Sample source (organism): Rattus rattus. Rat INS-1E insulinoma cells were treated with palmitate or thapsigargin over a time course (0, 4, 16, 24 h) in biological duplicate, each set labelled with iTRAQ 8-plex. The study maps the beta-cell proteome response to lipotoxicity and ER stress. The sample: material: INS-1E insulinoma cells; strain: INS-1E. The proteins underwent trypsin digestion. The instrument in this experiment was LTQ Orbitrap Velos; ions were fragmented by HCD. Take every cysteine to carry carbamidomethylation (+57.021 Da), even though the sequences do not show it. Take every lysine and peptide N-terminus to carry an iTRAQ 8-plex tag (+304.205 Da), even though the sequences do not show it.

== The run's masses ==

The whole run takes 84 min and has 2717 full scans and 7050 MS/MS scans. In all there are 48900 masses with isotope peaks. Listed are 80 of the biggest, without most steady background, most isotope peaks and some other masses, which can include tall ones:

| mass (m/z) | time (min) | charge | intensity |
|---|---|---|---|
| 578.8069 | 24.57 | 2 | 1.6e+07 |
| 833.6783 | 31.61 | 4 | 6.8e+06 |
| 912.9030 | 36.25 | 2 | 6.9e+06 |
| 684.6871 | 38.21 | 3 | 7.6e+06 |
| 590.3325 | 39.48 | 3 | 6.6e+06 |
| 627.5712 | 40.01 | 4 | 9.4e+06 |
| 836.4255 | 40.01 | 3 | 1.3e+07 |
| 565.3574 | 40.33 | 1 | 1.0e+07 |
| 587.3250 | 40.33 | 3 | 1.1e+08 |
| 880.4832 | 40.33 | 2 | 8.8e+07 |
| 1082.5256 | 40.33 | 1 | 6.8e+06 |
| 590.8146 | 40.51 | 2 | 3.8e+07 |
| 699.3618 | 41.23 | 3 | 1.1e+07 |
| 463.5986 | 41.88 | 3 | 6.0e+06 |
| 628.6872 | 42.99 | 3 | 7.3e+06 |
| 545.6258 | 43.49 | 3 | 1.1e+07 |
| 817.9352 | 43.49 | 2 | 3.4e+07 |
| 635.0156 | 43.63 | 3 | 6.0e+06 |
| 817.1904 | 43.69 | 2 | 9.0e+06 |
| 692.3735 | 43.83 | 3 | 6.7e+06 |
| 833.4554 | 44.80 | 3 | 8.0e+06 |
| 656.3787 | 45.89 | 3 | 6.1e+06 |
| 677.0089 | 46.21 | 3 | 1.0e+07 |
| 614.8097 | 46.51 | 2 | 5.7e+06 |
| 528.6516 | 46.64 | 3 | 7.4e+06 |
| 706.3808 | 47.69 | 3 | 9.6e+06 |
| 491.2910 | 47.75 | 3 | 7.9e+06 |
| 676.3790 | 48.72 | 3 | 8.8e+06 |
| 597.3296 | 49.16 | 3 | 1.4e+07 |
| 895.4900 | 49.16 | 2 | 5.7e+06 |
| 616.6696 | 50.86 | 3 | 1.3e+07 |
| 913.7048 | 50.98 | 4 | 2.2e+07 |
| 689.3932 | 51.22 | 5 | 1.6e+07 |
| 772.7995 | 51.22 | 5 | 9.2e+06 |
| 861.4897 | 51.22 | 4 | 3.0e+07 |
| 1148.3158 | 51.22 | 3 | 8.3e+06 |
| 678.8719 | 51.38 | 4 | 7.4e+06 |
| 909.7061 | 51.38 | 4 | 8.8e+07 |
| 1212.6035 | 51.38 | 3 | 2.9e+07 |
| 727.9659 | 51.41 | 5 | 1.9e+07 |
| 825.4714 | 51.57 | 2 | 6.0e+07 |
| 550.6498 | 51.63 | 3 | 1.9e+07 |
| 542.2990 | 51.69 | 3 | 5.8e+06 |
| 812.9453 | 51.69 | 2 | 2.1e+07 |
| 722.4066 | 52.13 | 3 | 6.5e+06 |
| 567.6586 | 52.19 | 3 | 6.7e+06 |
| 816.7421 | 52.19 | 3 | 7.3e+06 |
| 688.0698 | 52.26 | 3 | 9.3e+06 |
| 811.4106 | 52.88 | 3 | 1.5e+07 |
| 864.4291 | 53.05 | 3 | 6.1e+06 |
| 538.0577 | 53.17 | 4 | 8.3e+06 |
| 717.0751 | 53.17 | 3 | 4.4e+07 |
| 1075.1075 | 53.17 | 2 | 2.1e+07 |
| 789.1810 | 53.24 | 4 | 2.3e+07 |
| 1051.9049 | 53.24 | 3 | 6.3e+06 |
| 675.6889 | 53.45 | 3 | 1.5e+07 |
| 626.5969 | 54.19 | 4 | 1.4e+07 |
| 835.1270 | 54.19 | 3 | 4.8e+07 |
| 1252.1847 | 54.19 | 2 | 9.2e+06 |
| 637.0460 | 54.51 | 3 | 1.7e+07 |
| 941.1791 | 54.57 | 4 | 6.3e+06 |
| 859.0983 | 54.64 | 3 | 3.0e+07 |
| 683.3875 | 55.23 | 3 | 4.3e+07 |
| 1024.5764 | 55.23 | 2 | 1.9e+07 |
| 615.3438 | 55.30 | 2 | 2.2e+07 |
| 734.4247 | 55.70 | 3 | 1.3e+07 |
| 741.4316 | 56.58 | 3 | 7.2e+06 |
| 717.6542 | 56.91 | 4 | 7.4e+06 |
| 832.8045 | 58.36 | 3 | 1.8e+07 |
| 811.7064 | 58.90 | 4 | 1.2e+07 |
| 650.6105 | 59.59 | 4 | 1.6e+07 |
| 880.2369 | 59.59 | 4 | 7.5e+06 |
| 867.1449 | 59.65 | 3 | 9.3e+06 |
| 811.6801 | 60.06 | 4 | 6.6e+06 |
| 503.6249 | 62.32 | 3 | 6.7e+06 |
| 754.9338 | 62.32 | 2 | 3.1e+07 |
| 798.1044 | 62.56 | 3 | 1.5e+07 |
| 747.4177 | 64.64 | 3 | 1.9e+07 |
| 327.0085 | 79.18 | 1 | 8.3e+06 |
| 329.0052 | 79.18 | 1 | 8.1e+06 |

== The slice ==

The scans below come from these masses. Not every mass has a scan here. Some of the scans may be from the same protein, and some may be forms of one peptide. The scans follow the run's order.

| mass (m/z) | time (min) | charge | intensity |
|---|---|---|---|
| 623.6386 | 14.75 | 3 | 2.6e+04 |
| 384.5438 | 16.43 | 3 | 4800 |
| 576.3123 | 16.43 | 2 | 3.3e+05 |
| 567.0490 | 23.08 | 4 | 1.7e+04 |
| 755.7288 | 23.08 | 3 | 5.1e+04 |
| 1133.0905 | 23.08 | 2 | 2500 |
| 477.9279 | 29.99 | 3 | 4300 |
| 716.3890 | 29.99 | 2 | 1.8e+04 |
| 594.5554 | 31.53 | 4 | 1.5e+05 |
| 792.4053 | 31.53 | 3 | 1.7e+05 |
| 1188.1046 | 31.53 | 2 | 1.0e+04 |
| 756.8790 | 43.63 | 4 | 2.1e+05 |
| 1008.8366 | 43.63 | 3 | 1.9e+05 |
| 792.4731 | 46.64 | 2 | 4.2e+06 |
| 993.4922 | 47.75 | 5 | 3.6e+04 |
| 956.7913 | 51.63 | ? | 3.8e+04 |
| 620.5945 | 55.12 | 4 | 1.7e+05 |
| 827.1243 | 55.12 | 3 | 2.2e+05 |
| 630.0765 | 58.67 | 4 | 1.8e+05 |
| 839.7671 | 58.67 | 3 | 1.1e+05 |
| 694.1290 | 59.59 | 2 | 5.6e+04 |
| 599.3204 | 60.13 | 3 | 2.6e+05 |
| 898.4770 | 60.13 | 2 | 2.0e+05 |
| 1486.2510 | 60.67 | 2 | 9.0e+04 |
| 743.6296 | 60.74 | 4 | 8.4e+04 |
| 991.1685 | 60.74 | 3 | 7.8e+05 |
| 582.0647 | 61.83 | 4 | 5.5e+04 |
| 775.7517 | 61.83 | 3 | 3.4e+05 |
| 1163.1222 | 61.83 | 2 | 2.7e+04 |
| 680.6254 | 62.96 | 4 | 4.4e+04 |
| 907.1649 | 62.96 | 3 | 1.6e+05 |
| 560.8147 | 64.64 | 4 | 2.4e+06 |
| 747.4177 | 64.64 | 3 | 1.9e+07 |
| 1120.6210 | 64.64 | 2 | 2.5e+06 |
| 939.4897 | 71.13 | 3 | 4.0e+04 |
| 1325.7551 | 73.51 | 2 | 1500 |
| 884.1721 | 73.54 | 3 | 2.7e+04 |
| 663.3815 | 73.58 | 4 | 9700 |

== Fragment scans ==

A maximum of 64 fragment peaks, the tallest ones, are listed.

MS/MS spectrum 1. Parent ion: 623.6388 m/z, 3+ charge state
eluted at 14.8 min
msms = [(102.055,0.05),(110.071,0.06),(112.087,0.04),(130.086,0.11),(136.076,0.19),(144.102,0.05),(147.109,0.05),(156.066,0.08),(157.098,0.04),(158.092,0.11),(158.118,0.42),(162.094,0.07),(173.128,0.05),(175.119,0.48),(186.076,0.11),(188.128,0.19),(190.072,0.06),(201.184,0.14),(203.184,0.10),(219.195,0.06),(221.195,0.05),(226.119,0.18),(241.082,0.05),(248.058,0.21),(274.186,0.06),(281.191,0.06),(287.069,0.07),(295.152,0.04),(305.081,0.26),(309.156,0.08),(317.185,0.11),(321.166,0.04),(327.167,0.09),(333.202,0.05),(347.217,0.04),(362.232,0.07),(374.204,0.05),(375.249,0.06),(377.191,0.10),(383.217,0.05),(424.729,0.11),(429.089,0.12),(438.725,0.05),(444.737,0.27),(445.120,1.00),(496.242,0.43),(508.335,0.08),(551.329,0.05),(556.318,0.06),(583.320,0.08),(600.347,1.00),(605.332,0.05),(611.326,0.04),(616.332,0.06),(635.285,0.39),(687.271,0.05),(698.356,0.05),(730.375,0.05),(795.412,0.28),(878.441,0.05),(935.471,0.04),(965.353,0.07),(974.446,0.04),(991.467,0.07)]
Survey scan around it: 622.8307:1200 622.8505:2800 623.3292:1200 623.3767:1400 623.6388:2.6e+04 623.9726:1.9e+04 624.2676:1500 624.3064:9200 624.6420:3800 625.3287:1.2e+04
Matched peaks:
mz,ion
600.347,y5
175.119,y1
496.242,b6(2+)
635.285,b8(2+)
136.076,immonium Y
226.119,int. PQ
158.092,y1-NH3
317.185,b3(2+)
327.167,int. PQT
583.320,y5-NH3
309.156,int. PQT-H2O
991.467,b6
362.232,b1
616.332,b3-NH3
274.186,y2
698.356,y6-NH3
102.055,immonium E
878.441,y7
438.725,b5(2+)
374.204,b4(2+)
730.375,b4-NH3
112.087,immonium R-NH3
974.446,b6-NH3
Peptide: GRDNEDYDPQTVR 0.99
Protein: ubiquitinyl hydrolase 1 (Usp9x, A0A0G2K2C7, Rattus norvegicus)

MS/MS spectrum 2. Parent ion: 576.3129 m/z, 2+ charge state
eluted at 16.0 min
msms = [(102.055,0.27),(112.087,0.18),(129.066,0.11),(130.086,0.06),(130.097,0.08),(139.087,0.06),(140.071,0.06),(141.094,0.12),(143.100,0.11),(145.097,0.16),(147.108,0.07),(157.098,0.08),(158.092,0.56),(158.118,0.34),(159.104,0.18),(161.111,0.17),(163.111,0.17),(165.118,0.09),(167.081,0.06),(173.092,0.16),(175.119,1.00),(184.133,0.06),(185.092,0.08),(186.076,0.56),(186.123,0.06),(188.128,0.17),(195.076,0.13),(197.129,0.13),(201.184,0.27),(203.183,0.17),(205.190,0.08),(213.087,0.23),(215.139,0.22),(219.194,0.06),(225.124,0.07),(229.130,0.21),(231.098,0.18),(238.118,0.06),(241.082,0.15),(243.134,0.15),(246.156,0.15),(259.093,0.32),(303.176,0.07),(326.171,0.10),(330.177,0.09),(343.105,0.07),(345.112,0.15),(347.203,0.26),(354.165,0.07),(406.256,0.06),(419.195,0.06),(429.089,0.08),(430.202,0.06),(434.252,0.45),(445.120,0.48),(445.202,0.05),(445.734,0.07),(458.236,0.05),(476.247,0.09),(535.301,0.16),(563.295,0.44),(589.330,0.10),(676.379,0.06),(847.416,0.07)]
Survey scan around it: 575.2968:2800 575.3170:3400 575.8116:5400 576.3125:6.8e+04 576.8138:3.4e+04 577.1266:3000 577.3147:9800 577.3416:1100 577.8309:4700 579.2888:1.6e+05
Matched peaks:
mz,ion
175.119,y1
158.092,y1-NH3
434.252,b1
563.295,b2
102.055,immonium E
347.203,y3
229.130,y2-NH3
112.087,immonium R-NH3
535.301,a2
246.156,y2
589.330,y5
476.247,y4
330.177,y3-NH3
406.256,a1
676.379,b3
458.236,y4-H2O
Peptide: EEIETAR 0.99
Protein: KIF-binding protein (Kifbp, Q4G074, Rattus norvegicus)

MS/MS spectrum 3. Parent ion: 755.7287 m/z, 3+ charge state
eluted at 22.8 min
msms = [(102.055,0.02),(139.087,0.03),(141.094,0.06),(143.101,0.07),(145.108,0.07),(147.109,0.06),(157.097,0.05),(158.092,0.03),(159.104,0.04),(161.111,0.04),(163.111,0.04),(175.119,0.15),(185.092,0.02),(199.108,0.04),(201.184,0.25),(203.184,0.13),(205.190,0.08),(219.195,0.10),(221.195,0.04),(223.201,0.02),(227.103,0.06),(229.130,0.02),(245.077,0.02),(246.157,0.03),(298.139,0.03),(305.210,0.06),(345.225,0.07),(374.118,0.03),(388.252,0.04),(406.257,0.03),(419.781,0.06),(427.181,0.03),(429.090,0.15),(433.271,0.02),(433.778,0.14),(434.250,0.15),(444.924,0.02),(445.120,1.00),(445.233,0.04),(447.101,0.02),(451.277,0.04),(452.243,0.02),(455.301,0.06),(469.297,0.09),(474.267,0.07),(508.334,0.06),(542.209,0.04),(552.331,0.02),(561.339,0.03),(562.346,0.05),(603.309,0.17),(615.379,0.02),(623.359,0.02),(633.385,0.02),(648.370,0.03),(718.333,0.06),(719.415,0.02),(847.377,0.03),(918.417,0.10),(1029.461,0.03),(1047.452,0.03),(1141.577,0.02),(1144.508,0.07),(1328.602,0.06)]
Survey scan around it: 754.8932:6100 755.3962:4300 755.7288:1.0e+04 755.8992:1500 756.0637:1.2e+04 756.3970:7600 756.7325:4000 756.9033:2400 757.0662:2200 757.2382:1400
Matched peaks:
mz,ion
603.309,y5
434.250,b1
175.119,y1
433.778,b2(2+)
918.417,y8
469.297,b3(2+)
474.267,y4
1144.508,y10
345.225,y3
1328.602,y12
718.333,y6
305.210,whole tag
542.209,int. PEAED
158.092,y1-NH3
374.118,int. EDE
298.139,int. PEA
1029.461,y9-H2O
561.339,b5(2+)
406.257,a1
1047.452,y9
246.157,y2
847.377,y7
427.181,int. PEAE
102.055,immonium E
229.130,y2-NH3
552.331,b5-H2O(2+)
Peptide: EKAPSPEAEDEEVAR 0.99
Protein: Retinol dehydrogenase 13 (Rdh13, A0ABK0LU16, Rattus norvegicus)

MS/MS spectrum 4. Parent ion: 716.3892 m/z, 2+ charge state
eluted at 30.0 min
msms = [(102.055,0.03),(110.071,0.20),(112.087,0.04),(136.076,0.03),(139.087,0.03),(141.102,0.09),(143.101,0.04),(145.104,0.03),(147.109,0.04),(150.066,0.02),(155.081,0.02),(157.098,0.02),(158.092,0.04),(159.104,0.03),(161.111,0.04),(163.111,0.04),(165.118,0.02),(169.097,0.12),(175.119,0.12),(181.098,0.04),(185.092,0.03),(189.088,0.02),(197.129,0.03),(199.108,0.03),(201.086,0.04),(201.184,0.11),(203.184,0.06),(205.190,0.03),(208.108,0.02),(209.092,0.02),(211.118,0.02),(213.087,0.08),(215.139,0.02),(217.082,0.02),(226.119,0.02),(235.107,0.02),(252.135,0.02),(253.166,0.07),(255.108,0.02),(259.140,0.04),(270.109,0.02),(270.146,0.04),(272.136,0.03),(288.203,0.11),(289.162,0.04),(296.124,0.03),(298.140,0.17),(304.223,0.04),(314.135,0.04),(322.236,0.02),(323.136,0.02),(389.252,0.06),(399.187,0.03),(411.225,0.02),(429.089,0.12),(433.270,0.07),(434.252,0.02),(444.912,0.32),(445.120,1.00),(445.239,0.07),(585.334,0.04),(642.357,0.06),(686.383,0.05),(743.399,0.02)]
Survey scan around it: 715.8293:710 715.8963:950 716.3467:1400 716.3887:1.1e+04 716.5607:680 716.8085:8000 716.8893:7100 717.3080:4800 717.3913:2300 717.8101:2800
Matched peaks:
mz,ion
433.270,b1
389.252,y3
686.383,y6
112.087,immonium R-NH3
259.140,y2-NH3
102.055,y1-H2O
Peptide: QPDTPAELRT 0.85
Protein: Maleylacetoacetate isomerase (Gstz1, P57113, Rattus norvegicus)

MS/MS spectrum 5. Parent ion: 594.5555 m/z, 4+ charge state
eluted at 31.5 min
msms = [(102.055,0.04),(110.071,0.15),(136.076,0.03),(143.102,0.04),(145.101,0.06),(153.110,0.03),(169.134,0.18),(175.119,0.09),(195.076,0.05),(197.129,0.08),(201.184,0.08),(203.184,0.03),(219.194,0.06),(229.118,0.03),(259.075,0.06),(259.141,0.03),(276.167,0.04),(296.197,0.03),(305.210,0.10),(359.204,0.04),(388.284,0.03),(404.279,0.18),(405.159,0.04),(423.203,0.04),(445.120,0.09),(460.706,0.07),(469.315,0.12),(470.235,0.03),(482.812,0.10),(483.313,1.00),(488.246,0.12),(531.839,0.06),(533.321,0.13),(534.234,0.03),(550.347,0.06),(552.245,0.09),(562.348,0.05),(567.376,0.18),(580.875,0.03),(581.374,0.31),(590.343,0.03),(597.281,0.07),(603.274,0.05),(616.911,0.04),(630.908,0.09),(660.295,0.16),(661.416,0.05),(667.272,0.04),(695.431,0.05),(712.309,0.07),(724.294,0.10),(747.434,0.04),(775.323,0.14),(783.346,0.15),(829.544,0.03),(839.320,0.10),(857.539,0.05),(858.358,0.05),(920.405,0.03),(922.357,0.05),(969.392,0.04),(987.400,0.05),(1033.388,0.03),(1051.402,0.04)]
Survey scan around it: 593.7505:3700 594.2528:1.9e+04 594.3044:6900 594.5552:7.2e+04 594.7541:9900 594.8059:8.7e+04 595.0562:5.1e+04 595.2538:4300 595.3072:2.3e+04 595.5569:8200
Matched peaks:
mz,ion
483.313,b3(2+)
581.374,b5(2+)
169.134,int. PV-CO
404.279,b1
660.295,y6-CH4SO
775.323,y7-CH4SO
533.321,b2
488.246,y4-CH4SO
724.294,y6
305.210,whole tag
839.320,y7
552.245,y4
630.908,b6(2+)
175.119,y1
197.129,int. PV
531.839,b4(2+)
922.357,y8-CH4SO
603.274,y5-CH4SO
562.348,int. EK
695.431,b7(2+)
667.272,y5
102.055,immonium E
276.167,y2
359.204,y3-CH4SO
1051.402,y9-CH4SO
423.203,y3
296.197,int. PVV
229.118,int. VE
534.234,y4-H2O
259.141,y2-NH3
Peptide: VEKPVVEM(+15.99)DGDEM(+15.99)TR 0.99
Protein: Isocitrate dehydrogenase [NADP], mitochondrial (Idh2, P56574, Rattus norvegicus)

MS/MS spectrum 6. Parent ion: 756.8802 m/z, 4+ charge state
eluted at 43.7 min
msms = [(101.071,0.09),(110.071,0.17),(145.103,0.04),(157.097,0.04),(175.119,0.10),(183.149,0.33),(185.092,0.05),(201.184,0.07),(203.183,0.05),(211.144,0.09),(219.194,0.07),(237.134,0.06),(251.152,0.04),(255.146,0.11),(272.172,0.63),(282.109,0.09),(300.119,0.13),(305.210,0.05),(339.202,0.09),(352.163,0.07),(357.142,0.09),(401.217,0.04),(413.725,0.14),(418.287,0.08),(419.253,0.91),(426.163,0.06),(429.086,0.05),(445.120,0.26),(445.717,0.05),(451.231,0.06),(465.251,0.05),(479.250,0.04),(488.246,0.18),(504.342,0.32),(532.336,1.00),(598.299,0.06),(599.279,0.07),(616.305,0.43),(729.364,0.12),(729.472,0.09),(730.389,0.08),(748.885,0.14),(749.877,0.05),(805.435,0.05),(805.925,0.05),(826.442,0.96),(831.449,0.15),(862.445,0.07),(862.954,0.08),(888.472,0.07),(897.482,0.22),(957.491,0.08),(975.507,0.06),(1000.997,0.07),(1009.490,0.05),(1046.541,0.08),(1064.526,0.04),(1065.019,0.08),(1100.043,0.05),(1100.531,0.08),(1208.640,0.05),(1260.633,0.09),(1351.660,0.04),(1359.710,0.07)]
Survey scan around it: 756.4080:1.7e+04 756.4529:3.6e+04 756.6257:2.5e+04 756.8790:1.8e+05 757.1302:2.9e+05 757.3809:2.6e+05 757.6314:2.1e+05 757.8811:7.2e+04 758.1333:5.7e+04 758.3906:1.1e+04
Matched peaks:
mz,ion
532.336,b2
826.442,y7
419.253,b1
272.172,y2
616.305,y5
183.149,int. LP-CO
504.342,a2
897.482,y8
488.246,y4
110.071,immonium H
831.449,b5
748.885,b12(2+)
413.725,y7(2+)
300.119,int. PSD
255.146,y2-NH3
175.119,y1
357.142,int. PSDG
1260.633,b10
211.144,int. LP
101.071,immonium Q
339.202,int. PIQ
282.109,int. PSD-H2O
1046.541,b8
957.491,b7-H2O
1100.531,b18(2+) isotope
1065.019,b17(2+) isotope
862.954,b14(2+) isotope
888.472,b6
1359.710,b11
862.445,b14(2+)
352.163,int. DVH
599.279,y5-NH3
598.299,y5-H2O
237.134,int. VH
451.231,int. VDVH
975.507,b7
805.435,b13(2+)
465.251,int. DVHI
1100.043,b18(2+)
305.210,whole tag
805.925,b13(2+) isotope
185.092,int. PS
157.097,int. PS-CO
1064.526,b17(2+)
251.152,int. HI
1351.660,y12-CH4SO
401.217,y3
Peptide: NLPSDGSAVDVHINM(+15.99)EQAPIQSEPR 0.99
Protein: Large proline-rich protein BAG6 (Bag6, Q6MG49, Rattus norvegicus)

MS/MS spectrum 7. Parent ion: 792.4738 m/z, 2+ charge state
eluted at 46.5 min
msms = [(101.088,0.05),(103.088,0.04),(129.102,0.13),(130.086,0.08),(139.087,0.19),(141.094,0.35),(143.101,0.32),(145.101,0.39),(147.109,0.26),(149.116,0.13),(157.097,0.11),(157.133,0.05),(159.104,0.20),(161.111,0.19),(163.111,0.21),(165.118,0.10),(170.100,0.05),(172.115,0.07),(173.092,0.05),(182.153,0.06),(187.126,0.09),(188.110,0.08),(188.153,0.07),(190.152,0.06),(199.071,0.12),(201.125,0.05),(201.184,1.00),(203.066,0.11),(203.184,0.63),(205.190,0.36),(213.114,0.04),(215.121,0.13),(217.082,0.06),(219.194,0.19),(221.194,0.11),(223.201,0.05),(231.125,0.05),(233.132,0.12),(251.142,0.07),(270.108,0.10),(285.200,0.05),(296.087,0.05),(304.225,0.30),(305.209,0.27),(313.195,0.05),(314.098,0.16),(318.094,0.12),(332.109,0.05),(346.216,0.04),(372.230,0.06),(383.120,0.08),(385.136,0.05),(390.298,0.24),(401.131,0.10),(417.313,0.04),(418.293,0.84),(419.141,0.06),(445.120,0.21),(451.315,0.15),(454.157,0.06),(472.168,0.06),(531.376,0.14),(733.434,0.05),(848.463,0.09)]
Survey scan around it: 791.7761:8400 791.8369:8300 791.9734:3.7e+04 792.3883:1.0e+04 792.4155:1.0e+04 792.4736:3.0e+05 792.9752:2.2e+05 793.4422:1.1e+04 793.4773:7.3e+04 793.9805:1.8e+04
Matched peaks:
mz,ion
418.293,b1
305.209,whole tag
390.298,a1
451.315,y1
531.376,b2
848.463,b5
733.434,b4
Peptide: ILSDDTALK 0.75; else LLSDATVEK 0.25
Protein: UV excision repair protein RAD23 homolog B (Rad23b, Q4KMA2, Rattus norvegicus), if the peptide is right

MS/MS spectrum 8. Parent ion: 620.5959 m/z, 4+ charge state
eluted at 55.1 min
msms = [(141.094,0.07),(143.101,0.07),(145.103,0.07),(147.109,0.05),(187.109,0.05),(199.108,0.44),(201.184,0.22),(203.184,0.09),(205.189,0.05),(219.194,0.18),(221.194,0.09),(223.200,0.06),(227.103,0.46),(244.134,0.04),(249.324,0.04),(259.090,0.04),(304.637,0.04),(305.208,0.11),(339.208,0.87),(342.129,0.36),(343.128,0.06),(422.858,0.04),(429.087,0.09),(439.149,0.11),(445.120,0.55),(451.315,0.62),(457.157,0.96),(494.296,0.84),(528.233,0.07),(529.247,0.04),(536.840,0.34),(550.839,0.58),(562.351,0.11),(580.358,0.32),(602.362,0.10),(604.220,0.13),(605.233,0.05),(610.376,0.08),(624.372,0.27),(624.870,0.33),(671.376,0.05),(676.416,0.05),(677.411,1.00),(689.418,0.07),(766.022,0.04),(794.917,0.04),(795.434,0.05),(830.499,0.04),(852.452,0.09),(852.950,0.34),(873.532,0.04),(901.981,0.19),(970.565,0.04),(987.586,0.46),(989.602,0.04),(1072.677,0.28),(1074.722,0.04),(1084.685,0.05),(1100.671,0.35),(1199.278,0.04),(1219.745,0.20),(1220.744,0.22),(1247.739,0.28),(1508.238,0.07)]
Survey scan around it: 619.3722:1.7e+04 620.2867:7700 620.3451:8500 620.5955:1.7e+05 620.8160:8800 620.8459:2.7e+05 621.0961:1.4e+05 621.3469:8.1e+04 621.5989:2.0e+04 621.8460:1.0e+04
Matched peaks:
mz,ion
677.411,y3
457.157,int. PEDD
339.208,y3(2+)
494.296,b7(2+)
451.315,y1
550.839,b8(2+)
227.103,int. PE
987.586,b7
199.108,int. PE-CO
342.129,int. PED
1100.671,b8
624.870,b9(2+) isotope
580.358,y2
1072.677,a8
1247.739,b9
624.372,b9(2+)
1220.744,a9 isotope
1219.745,a9
901.981,b14(2+)
305.208,whole tag
562.351,y2-H2O
852.452,b13(2+)
689.418,b3
343.128,int. PED isotope
970.565,b7-NH3
873.532,b5
Peptide: LRDLAGGIFPEDDVPEK 0.99
Protein: Ribosomal RNA processing 1 (Rrp1, Q5M9F3, Rattus norvegicus)

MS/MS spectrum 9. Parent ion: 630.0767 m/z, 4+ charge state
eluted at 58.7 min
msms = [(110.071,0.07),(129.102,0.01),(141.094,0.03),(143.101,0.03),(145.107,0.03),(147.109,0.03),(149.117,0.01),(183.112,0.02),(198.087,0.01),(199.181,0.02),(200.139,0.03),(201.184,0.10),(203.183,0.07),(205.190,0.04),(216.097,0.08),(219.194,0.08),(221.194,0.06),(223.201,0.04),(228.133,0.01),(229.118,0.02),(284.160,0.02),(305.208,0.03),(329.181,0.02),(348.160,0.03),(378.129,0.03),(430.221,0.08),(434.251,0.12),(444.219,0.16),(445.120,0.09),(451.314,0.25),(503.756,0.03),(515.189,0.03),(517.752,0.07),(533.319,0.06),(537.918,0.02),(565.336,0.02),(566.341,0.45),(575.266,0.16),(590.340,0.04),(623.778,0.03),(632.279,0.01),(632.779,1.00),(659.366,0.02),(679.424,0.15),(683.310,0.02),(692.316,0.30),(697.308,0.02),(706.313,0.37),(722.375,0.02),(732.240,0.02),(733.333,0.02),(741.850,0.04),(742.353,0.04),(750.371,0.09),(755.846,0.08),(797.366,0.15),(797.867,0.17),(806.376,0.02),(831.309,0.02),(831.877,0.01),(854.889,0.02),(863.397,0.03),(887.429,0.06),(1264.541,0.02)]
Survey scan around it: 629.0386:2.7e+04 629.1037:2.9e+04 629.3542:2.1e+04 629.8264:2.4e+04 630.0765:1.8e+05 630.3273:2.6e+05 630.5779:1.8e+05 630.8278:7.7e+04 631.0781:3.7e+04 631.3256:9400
Matched peaks:
mz,ion
632.779,b8(2+)
566.341,y2
706.313,b9(2+)
451.314,y1
797.867,b11-H2O(2+) isotope
575.266,b7(2+)
444.219,b5(2+)
679.424,y3
797.366,b11-H2O(2+)
434.251,b1
750.371,b4
755.846,b10(2+)
216.097,int. TN
110.071,immonium H
517.752,b6(2+)
887.429,b5
533.319,b2
590.340,b3
623.778,b8-H2O(2+)
863.397,b12(2+)
305.208,whole tag
378.129,int. FDD
200.139,int. NL-CO
515.189,int. HFDD
722.375,a4
806.376,b11(2+)
329.181,int. TNL
697.308,b9-H2O(2+)
1264.541,b8
229.118,int. ID
228.133,int. NL
198.087,int. TN-H2O
Peptide: EVGCHFDDFVTNLIDK 0.99
Protein: Sterol O-acyltransferase 1 (Soat1, O70536, Rattus norvegicus)

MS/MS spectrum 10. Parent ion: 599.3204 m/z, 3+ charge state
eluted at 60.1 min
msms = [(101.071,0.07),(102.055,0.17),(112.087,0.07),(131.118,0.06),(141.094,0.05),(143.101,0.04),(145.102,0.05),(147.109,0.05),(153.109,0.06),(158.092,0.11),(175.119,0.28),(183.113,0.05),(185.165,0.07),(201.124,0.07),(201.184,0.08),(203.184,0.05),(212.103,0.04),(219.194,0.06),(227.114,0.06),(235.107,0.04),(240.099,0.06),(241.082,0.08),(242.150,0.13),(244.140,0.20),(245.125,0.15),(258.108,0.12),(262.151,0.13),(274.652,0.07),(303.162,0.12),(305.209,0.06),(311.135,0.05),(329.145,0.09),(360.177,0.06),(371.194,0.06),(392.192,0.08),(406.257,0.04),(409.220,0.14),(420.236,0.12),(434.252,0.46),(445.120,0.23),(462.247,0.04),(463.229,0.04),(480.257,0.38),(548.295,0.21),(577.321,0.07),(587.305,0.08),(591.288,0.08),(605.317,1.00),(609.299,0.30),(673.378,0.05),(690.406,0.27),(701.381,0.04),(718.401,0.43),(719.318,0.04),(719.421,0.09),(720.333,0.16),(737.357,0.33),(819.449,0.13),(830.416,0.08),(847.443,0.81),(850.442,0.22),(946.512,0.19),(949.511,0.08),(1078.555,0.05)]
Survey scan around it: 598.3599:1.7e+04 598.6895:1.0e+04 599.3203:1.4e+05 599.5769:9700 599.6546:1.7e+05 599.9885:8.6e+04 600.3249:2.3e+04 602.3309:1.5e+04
Matched peaks:
mz,ion
605.317,b3
847.443,b5
434.252,b1
718.401,b4
480.257,y4
737.357,y6
609.299,y5
175.119,y1
690.406,a4
850.442,y7
548.295,b2
244.140,y2-H2O
946.512,b6
102.055,immonium E
720.333,y6-NH3
245.125,y2-NH3
409.220,y3
819.449,a5
242.150,int. LQ
262.151,y2
258.108,int. QE
158.092,y1-NH3
329.145,int. QEA
392.192,y3-NH3
591.288,y5-H2O
830.416,b5-NH3
587.305,b3-H2O
949.511,y8
577.321,a3
112.087,immonium R-NH3
101.071,immonium Q
240.099,int. QE-H2O
360.177,y6-H2O(2+)
371.194,int. LQE
305.209,whole tag
1078.555,y9
311.135,int. QEA-H2O
406.257,a1
462.247,y4-H2O
235.107,int. FS
701.381,b4-NH3
463.229,y4-NH3
Peptide: ENGLEVLQEAFSR 0.99
Protein: DnaJ heat shock protein family (Hsp40) member C13 (Dnajc13, A0A8I6AFJ7, Rattus norvegicus)

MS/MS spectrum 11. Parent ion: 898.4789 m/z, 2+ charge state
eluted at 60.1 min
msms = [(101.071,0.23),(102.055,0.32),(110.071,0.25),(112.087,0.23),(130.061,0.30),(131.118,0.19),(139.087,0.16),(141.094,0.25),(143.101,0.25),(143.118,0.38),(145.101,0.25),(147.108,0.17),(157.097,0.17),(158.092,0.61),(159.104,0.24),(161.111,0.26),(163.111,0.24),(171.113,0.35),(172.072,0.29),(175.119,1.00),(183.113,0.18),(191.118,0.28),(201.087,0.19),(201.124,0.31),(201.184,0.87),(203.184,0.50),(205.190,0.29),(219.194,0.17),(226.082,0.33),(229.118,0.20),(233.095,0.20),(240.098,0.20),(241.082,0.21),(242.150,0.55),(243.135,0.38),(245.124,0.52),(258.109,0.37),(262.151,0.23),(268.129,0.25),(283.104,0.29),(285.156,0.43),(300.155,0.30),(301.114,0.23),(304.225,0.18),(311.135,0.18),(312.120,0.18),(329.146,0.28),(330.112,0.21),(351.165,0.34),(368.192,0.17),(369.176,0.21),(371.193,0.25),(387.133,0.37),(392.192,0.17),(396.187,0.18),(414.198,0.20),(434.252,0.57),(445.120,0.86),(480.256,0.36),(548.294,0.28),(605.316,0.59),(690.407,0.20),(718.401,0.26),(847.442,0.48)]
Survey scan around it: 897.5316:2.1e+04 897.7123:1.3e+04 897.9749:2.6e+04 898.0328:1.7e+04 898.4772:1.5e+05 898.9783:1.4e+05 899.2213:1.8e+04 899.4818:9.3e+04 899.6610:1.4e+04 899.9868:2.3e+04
Same neutral mass as scan 10, in a different charge state and at about the same time. Shared peaks include scan 10's b1, b2, b3, b4, b5, y1, y2 and y4.
Matched peaks:
mz,ion
175.119,y1
158.092,y1-NH3
605.316,b3
434.252,b1
245.124,y2-NH3
847.442,b5
285.156,int. NGL
480.256,y4
102.055,immonium E
300.155,int. GLE
329.146,int. QEA
548.294,b2
718.401,b4
371.193,int. LQE
112.087,immonium R-NH3
262.151,y2
101.071,immonium Q
369.176,y6(2+)
690.407,a4
414.198,int. NGLE
311.135,int. QEA-H2O
392.192,y3-NH3
Peptide: ENGLEVLQEAFSR 0.99
Protein: DnaJ heat shock protein family (Hsp40) member C13 (Dnajc13, A0A8I6AFJ7, Rattus norvegicus)

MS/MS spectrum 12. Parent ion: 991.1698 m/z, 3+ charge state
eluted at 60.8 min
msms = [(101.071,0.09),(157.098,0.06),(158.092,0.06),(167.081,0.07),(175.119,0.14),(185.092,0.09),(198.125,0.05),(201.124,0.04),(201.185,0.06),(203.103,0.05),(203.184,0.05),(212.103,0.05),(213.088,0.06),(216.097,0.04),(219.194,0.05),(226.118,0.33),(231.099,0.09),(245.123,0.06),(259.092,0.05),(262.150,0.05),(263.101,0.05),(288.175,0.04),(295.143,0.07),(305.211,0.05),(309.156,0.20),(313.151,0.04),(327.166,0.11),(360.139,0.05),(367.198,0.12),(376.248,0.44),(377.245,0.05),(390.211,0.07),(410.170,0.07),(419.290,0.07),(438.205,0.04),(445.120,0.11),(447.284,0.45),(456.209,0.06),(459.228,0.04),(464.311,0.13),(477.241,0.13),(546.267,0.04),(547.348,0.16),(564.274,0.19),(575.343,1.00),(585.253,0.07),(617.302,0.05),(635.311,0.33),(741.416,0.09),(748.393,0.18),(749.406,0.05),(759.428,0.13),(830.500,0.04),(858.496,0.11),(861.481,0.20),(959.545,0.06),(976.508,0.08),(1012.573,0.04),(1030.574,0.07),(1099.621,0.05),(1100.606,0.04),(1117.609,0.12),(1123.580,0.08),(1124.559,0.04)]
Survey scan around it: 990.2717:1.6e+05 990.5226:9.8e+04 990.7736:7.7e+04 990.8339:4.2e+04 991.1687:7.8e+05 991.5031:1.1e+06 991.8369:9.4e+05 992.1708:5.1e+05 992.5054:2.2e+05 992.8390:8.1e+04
Matched peaks:
mz,ion
575.343,b3
447.284,b2
376.248,b1
226.118,int. QP
635.311,y6
861.481,y8
309.156,y6-H2O(2+)
564.274,y5
748.393,y7
547.348,a3
175.119,y1
477.241,y4
759.428,b5
1117.609,b9
858.496,b6
327.166,int. PQT
101.071,immonium Q
185.092,int. PS
231.099,int. TE
741.416,b5-H2O
976.508,y9
1123.580,y10
410.170,int. FFD
1030.574,b8
167.081,int. PS-H2O
585.253,int. PQTEE
419.290,a2
390.211,y3
295.143,int. FF
959.545,b7
245.123,y2-NH3
456.209,int. PQTE
157.098,int. PS-CO
158.092,y1-NH3
213.088,int. TE-H2O
198.125,int. QP-CO
203.103,int. TE-CO
1099.621,b9-H2O
262.150,y2
377.245,b1 isotope
259.092,int. EE
617.302,y6-H2O
749.406,y7 isotope
360.139,int. TEE
305.211,whole tag
263.101,int. FD
1100.606,b9-NH3
830.500,a6
1012.573,b8-H2O
546.267,y5-H2O
201.124,int. VT
313.151,int. QPS
459.228,y4-H2O
216.097,int. SQ
Peptide: AAQPSVTASPQTEEFFDLIASSQSR 0.99
Protein: G-protein-signaling modulator 1 (Gpsm1, Q9R080, Rattus norvegicus)

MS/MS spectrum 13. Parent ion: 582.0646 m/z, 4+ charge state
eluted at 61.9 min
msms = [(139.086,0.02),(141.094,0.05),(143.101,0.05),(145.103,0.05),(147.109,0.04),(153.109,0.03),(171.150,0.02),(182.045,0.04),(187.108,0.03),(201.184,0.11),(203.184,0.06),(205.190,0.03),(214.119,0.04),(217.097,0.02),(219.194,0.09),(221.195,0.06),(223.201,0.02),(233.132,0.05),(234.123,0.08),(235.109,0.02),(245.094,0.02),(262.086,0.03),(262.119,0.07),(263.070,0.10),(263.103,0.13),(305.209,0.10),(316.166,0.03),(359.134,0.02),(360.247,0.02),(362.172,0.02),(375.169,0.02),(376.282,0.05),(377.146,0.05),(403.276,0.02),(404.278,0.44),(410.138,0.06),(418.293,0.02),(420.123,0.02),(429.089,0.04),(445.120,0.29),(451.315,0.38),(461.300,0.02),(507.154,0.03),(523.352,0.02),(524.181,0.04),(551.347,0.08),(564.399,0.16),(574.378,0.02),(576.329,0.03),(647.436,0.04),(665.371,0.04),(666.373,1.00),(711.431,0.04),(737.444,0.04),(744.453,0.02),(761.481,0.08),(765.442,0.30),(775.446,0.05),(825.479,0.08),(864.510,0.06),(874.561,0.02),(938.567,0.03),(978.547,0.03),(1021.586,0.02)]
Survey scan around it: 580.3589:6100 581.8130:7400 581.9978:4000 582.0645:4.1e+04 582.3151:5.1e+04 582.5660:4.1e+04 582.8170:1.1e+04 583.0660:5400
Matched peaks:
mz,ion
666.373,b3
404.278,b1
451.315,y1
765.442,b4
564.399,y2
263.103,int. FD
263.070,int. DM(+15.99)
305.209,whole tag
551.347,b2
825.479,y4
234.123,int. NF-CO
761.481,y4-CH4SO
262.119,int. NF
410.138,int. FDM(+15.99)
864.510,b5
377.146,int. NFD
376.282,a1
214.119,int. VN
524.181,int. NFDM(+15.99)
711.431,y3
737.444,a4
647.436,y3-CH4SO
262.086,int. NM(+15.99)
978.547,b6
938.567,y5
375.169,int. M(+15.99)IN
874.561,y5-CH4SO
362.172,int. FDV
235.109,int. FD-CO
523.352,a2
1021.586,y6-CH4SO
Peptide: VFDVVNFDM(+15.99)INM(+15.99)LK 0.99
Protein: Peptidylprolyl isomerase domain and WD repeat-containing protein 1 (Ppwd1, A6I5F6, Rattus norvegicus)

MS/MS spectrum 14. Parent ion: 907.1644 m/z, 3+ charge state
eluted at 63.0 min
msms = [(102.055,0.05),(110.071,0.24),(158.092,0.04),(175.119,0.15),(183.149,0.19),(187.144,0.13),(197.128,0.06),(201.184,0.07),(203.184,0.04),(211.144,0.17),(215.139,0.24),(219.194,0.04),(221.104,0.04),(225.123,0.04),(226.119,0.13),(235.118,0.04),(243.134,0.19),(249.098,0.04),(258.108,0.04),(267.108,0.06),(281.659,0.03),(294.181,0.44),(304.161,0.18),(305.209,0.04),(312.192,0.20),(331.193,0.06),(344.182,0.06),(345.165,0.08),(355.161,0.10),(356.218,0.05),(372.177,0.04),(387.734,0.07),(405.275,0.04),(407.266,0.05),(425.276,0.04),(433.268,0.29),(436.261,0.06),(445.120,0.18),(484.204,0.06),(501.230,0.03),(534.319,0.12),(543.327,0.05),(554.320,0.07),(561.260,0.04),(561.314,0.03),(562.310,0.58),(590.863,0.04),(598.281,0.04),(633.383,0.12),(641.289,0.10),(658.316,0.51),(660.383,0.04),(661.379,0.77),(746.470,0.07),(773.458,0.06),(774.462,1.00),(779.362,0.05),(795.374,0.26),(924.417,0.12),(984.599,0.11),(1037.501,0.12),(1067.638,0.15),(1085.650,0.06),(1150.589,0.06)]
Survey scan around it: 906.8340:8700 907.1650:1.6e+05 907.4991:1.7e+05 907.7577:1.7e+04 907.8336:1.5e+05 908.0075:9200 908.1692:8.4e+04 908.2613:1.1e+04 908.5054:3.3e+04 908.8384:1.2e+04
Matched peaks:
mz,ion
774.462,b4
661.379,b3
562.310,b2
658.316,y5
294.181,int. PLT-H2O
433.268,b1
795.374,y6
215.139,int. LT
110.071,immonium H
312.192,int. PLT
243.134,int. LE
183.149,int. LP-CO
304.161,y2
211.144,int. LP
1067.638,b7-H2O
175.119,y1
187.144,int. LT-CO
226.119,int. PQ
633.383,a3
1037.501,y8
534.319,a2
924.417,y7
984.599,b6
355.161,int. PQE
641.289,y5-NH3
746.470,a4
554.320,int. PLTLE
1150.589,y9
484.204,int. PQEE
197.128,int. LT-H2O
1085.650,b7
267.108,int. EH
344.182,int. TLE
356.218,int. LEL
102.055,immonium E
235.118,int. HP
225.123,int. LE-H2O
305.209,whole tag
425.276,int. LPLT
372.177,int. ELE
258.108,int. QE
158.092,y1-NH3
405.275,a1
249.098,int. EH-H2O
561.260,y4
Peptide: QEVLPLTLELEILEHPQEER 0.99
Protein: Eukaryotic translation initiation factor 4 gamma, 3 (Eif4g3, A0A8I6A378, Rattus norvegicus)

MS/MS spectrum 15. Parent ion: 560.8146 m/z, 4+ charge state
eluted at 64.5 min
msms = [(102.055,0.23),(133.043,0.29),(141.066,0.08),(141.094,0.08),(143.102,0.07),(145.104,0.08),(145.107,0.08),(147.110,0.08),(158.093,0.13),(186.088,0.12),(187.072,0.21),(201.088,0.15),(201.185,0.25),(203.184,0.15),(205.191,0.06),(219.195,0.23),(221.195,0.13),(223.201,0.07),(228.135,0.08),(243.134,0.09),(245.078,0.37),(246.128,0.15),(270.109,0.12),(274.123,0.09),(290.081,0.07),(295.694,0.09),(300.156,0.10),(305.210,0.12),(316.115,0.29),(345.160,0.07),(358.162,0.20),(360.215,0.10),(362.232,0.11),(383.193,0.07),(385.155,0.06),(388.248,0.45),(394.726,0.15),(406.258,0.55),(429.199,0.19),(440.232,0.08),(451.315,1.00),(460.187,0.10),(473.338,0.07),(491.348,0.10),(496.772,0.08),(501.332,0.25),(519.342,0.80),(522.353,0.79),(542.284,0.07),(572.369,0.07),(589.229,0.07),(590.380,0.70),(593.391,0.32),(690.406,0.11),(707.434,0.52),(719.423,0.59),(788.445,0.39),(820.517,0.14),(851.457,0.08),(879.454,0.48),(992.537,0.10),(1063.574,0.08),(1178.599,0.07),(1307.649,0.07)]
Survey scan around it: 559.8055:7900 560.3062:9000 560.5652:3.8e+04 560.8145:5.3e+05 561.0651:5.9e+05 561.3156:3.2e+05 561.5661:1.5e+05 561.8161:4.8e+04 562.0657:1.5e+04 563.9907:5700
Matched peaks:
mz,ion
451.315,y1
519.342,b2
522.353,y2
590.380,b3
719.423,b4
406.258,b1
707.434,y4
879.454,b5
245.078,int. DE
593.391,y3
133.043,immonium C(cam)
316.115,int. ADE
501.332,b2-H2O
102.055,immonium E
187.072,int. AD
358.162,int. DEL
429.199,int. LADE
246.128,int. CL-CO
201.088,int. AE
820.517,y5
158.093,int. NA-CO
305.210,whole tag
186.088,int. NA
690.406,y4-NH3
992.537,b6
300.156,int. LAD
460.187,int. CLAD
491.348,a2
243.134,int. EL
274.123,int. CL
228.135,int. IN
1063.574,b7
851.457,a5
290.081,int. EC
572.369,b3-H2O
345.160,int. CLA
1178.599,b8
1307.649,b9
Peptide: TIAECLADELINAAK 0.99
Protein: Small ribosomal subunit protein uS7 (Rps5, F7FP79, Rattus norvegicus)

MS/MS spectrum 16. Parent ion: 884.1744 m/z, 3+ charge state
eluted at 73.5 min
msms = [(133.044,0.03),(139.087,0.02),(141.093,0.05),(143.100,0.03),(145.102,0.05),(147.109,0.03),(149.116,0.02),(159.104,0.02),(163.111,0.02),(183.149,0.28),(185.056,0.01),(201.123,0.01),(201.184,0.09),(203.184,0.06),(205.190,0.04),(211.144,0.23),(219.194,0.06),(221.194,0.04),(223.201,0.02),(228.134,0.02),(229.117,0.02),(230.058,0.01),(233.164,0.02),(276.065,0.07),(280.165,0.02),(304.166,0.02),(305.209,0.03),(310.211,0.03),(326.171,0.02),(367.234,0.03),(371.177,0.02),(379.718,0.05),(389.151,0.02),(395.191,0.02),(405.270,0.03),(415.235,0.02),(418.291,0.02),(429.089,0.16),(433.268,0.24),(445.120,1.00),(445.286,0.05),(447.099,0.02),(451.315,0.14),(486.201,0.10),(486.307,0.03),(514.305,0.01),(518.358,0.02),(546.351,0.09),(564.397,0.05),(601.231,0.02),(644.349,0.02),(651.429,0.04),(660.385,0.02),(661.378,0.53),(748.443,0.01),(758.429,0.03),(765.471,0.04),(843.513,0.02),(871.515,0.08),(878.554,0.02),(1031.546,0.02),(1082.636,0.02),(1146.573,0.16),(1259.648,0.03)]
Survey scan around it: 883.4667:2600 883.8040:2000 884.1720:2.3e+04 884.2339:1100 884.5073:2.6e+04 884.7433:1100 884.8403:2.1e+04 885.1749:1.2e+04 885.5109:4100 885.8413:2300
Matched peaks:
mz,ion
661.378,b3
433.268,b1
1146.573,b7
451.315,y1
486.201,int. DPLC
546.351,b2
871.515,b5
564.397,y2
651.429,y3
765.471,y4
310.211,int. PLV
367.234,int. PLVG
305.209,whole tag
1259.648,b8
758.429,b4
405.270,a1
133.044,immonium C(cam)
518.358,a2
878.554,y5
389.151,int. LCD
1082.636,y7
644.349,b3-NH3
1031.546,b6
371.177,int. PLC
304.166,int. VGF
326.171,int. LDP
843.513,a5
514.305,int. PLVGF
748.443,y4-NH3
Peptide: QLDPLCDIPLVGFINSLK 0.99
Protein: U3 small nucleolar RNA-interacting protein 2 (Rrp9, F7EPW8, Rattus norvegicus)

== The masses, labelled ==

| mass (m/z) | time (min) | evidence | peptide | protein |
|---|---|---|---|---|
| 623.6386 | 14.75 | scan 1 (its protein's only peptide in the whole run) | GRDNEDYDPQTVR | Usp9x (rests on one peptide) |
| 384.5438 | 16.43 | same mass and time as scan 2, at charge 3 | EEIETAR | Kifbp |
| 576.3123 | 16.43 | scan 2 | EEIETAR | Kifbp |
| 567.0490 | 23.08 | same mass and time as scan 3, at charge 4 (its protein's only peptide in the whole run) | EKAPSPEAEDEEVAR | Rdh13 (rests on one peptide) |
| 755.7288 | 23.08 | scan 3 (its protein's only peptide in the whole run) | EKAPSPEAEDEEVAR | Rdh13 (rests on one peptide) |
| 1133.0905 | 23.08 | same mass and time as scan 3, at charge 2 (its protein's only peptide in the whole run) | EKAPSPEAEDEEVAR | Rdh13 (rests on one peptide) |
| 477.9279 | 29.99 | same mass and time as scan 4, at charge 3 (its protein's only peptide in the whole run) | QPDTPAELRT | Gstz1 (rests on one peptide) |
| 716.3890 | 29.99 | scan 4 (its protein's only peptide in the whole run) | QPDTPAELRT | Gstz1 (rests on one peptide) |
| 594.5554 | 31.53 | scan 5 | VEKPVVEM(+15.99)DGDEM(+15.99)TR | Idh2 |
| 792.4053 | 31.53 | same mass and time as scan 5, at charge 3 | VEKPVVEM(+15.99)DGDEM(+15.99)TR | Idh2 |
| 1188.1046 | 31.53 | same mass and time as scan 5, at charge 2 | VEKPVVEM(+15.99)DGDEM(+15.99)TR | Idh2 |
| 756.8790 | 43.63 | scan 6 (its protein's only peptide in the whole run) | NLPSDGSAVDVHINM(+15.99)EQAPIQSEPR | Bag6 (rests on one peptide) |
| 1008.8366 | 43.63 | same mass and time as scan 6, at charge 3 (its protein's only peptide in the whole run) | NLPSDGSAVDVHINM(+15.99)EQAPIQSEPR | Bag6 (rests on one peptide) |
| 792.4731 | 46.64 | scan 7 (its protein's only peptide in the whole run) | ILSDDTALK (uncertain) | Rad23b, if the peptide is right (rests on one peptide) |
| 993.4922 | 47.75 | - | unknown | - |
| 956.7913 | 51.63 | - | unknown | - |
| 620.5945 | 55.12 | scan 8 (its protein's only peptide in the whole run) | LRDLAGGIFPEDDVPEK | Rrp1 (rests on one peptide) |
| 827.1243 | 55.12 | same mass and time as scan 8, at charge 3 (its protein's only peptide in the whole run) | LRDLAGGIFPEDDVPEK | Rrp1 (rests on one peptide) |
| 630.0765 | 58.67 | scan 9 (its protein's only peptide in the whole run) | EVGCHFDDFVTNLIDK | Soat1 (rests on one peptide) |
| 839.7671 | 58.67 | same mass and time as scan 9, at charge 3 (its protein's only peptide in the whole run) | EVGCHFDDFVTNLIDK | Soat1 (rests on one peptide) |
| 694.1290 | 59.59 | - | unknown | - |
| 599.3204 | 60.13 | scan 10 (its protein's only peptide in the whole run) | ENGLEVLQEAFSR | Dnajc13 (rests on one peptide) |
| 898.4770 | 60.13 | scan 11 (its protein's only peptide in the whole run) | ENGLEVLQEAFSR | Dnajc13 (rests on one peptide) |
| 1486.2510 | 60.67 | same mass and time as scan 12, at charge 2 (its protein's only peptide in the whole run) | AAQPSVTASPQTEEFFDLIASSQSR | Gpsm1 (rests on one peptide) |
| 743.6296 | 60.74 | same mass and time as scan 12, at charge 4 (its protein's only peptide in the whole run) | AAQPSVTASPQTEEFFDLIASSQSR | Gpsm1 (rests on one peptide) |
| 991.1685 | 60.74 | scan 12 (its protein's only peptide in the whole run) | AAQPSVTASPQTEEFFDLIASSQSR | Gpsm1 (rests on one peptide) |
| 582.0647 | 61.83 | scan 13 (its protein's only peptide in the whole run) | VFDVVNFDM(+15.99)INM(+15.99)LK | Ppwd1 (rests on one peptide) |
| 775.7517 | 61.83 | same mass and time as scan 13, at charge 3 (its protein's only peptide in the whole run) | VFDVVNFDM(+15.99)INM(+15.99)LK | Ppwd1 (rests on one peptide) |
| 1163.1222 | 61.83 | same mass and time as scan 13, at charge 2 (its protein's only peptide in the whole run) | VFDVVNFDM(+15.99)INM(+15.99)LK | Ppwd1 (rests on one peptide) |
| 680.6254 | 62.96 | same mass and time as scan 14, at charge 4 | QEVLPLTLELEILEHPQEER | Eif4g3 |
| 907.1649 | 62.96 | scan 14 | QEVLPLTLELEILEHPQEER | Eif4g3 |
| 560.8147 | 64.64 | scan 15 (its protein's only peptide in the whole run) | TIAECLADELINAAK | Rps5 (rests on one peptide) |
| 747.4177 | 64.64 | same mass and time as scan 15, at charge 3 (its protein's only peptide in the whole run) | TIAECLADELINAAK | Rps5 (rests on one peptide) |
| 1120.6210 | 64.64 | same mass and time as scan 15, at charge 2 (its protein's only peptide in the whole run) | TIAECLADELINAAK | Rps5 (rests on one peptide) |
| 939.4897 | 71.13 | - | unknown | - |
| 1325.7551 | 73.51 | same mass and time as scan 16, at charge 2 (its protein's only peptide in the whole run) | QLDPLCDIPLVGFINSLK | Rrp9 (rests on one peptide) |
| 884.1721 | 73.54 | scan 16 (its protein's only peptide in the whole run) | QLDPLCDIPLVGFINSLK | Rrp9 (rests on one peptide) |
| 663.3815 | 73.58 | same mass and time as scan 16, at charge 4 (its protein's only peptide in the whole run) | QLDPLCDIPLVGFINSLK | Rrp9 (rests on one peptide) |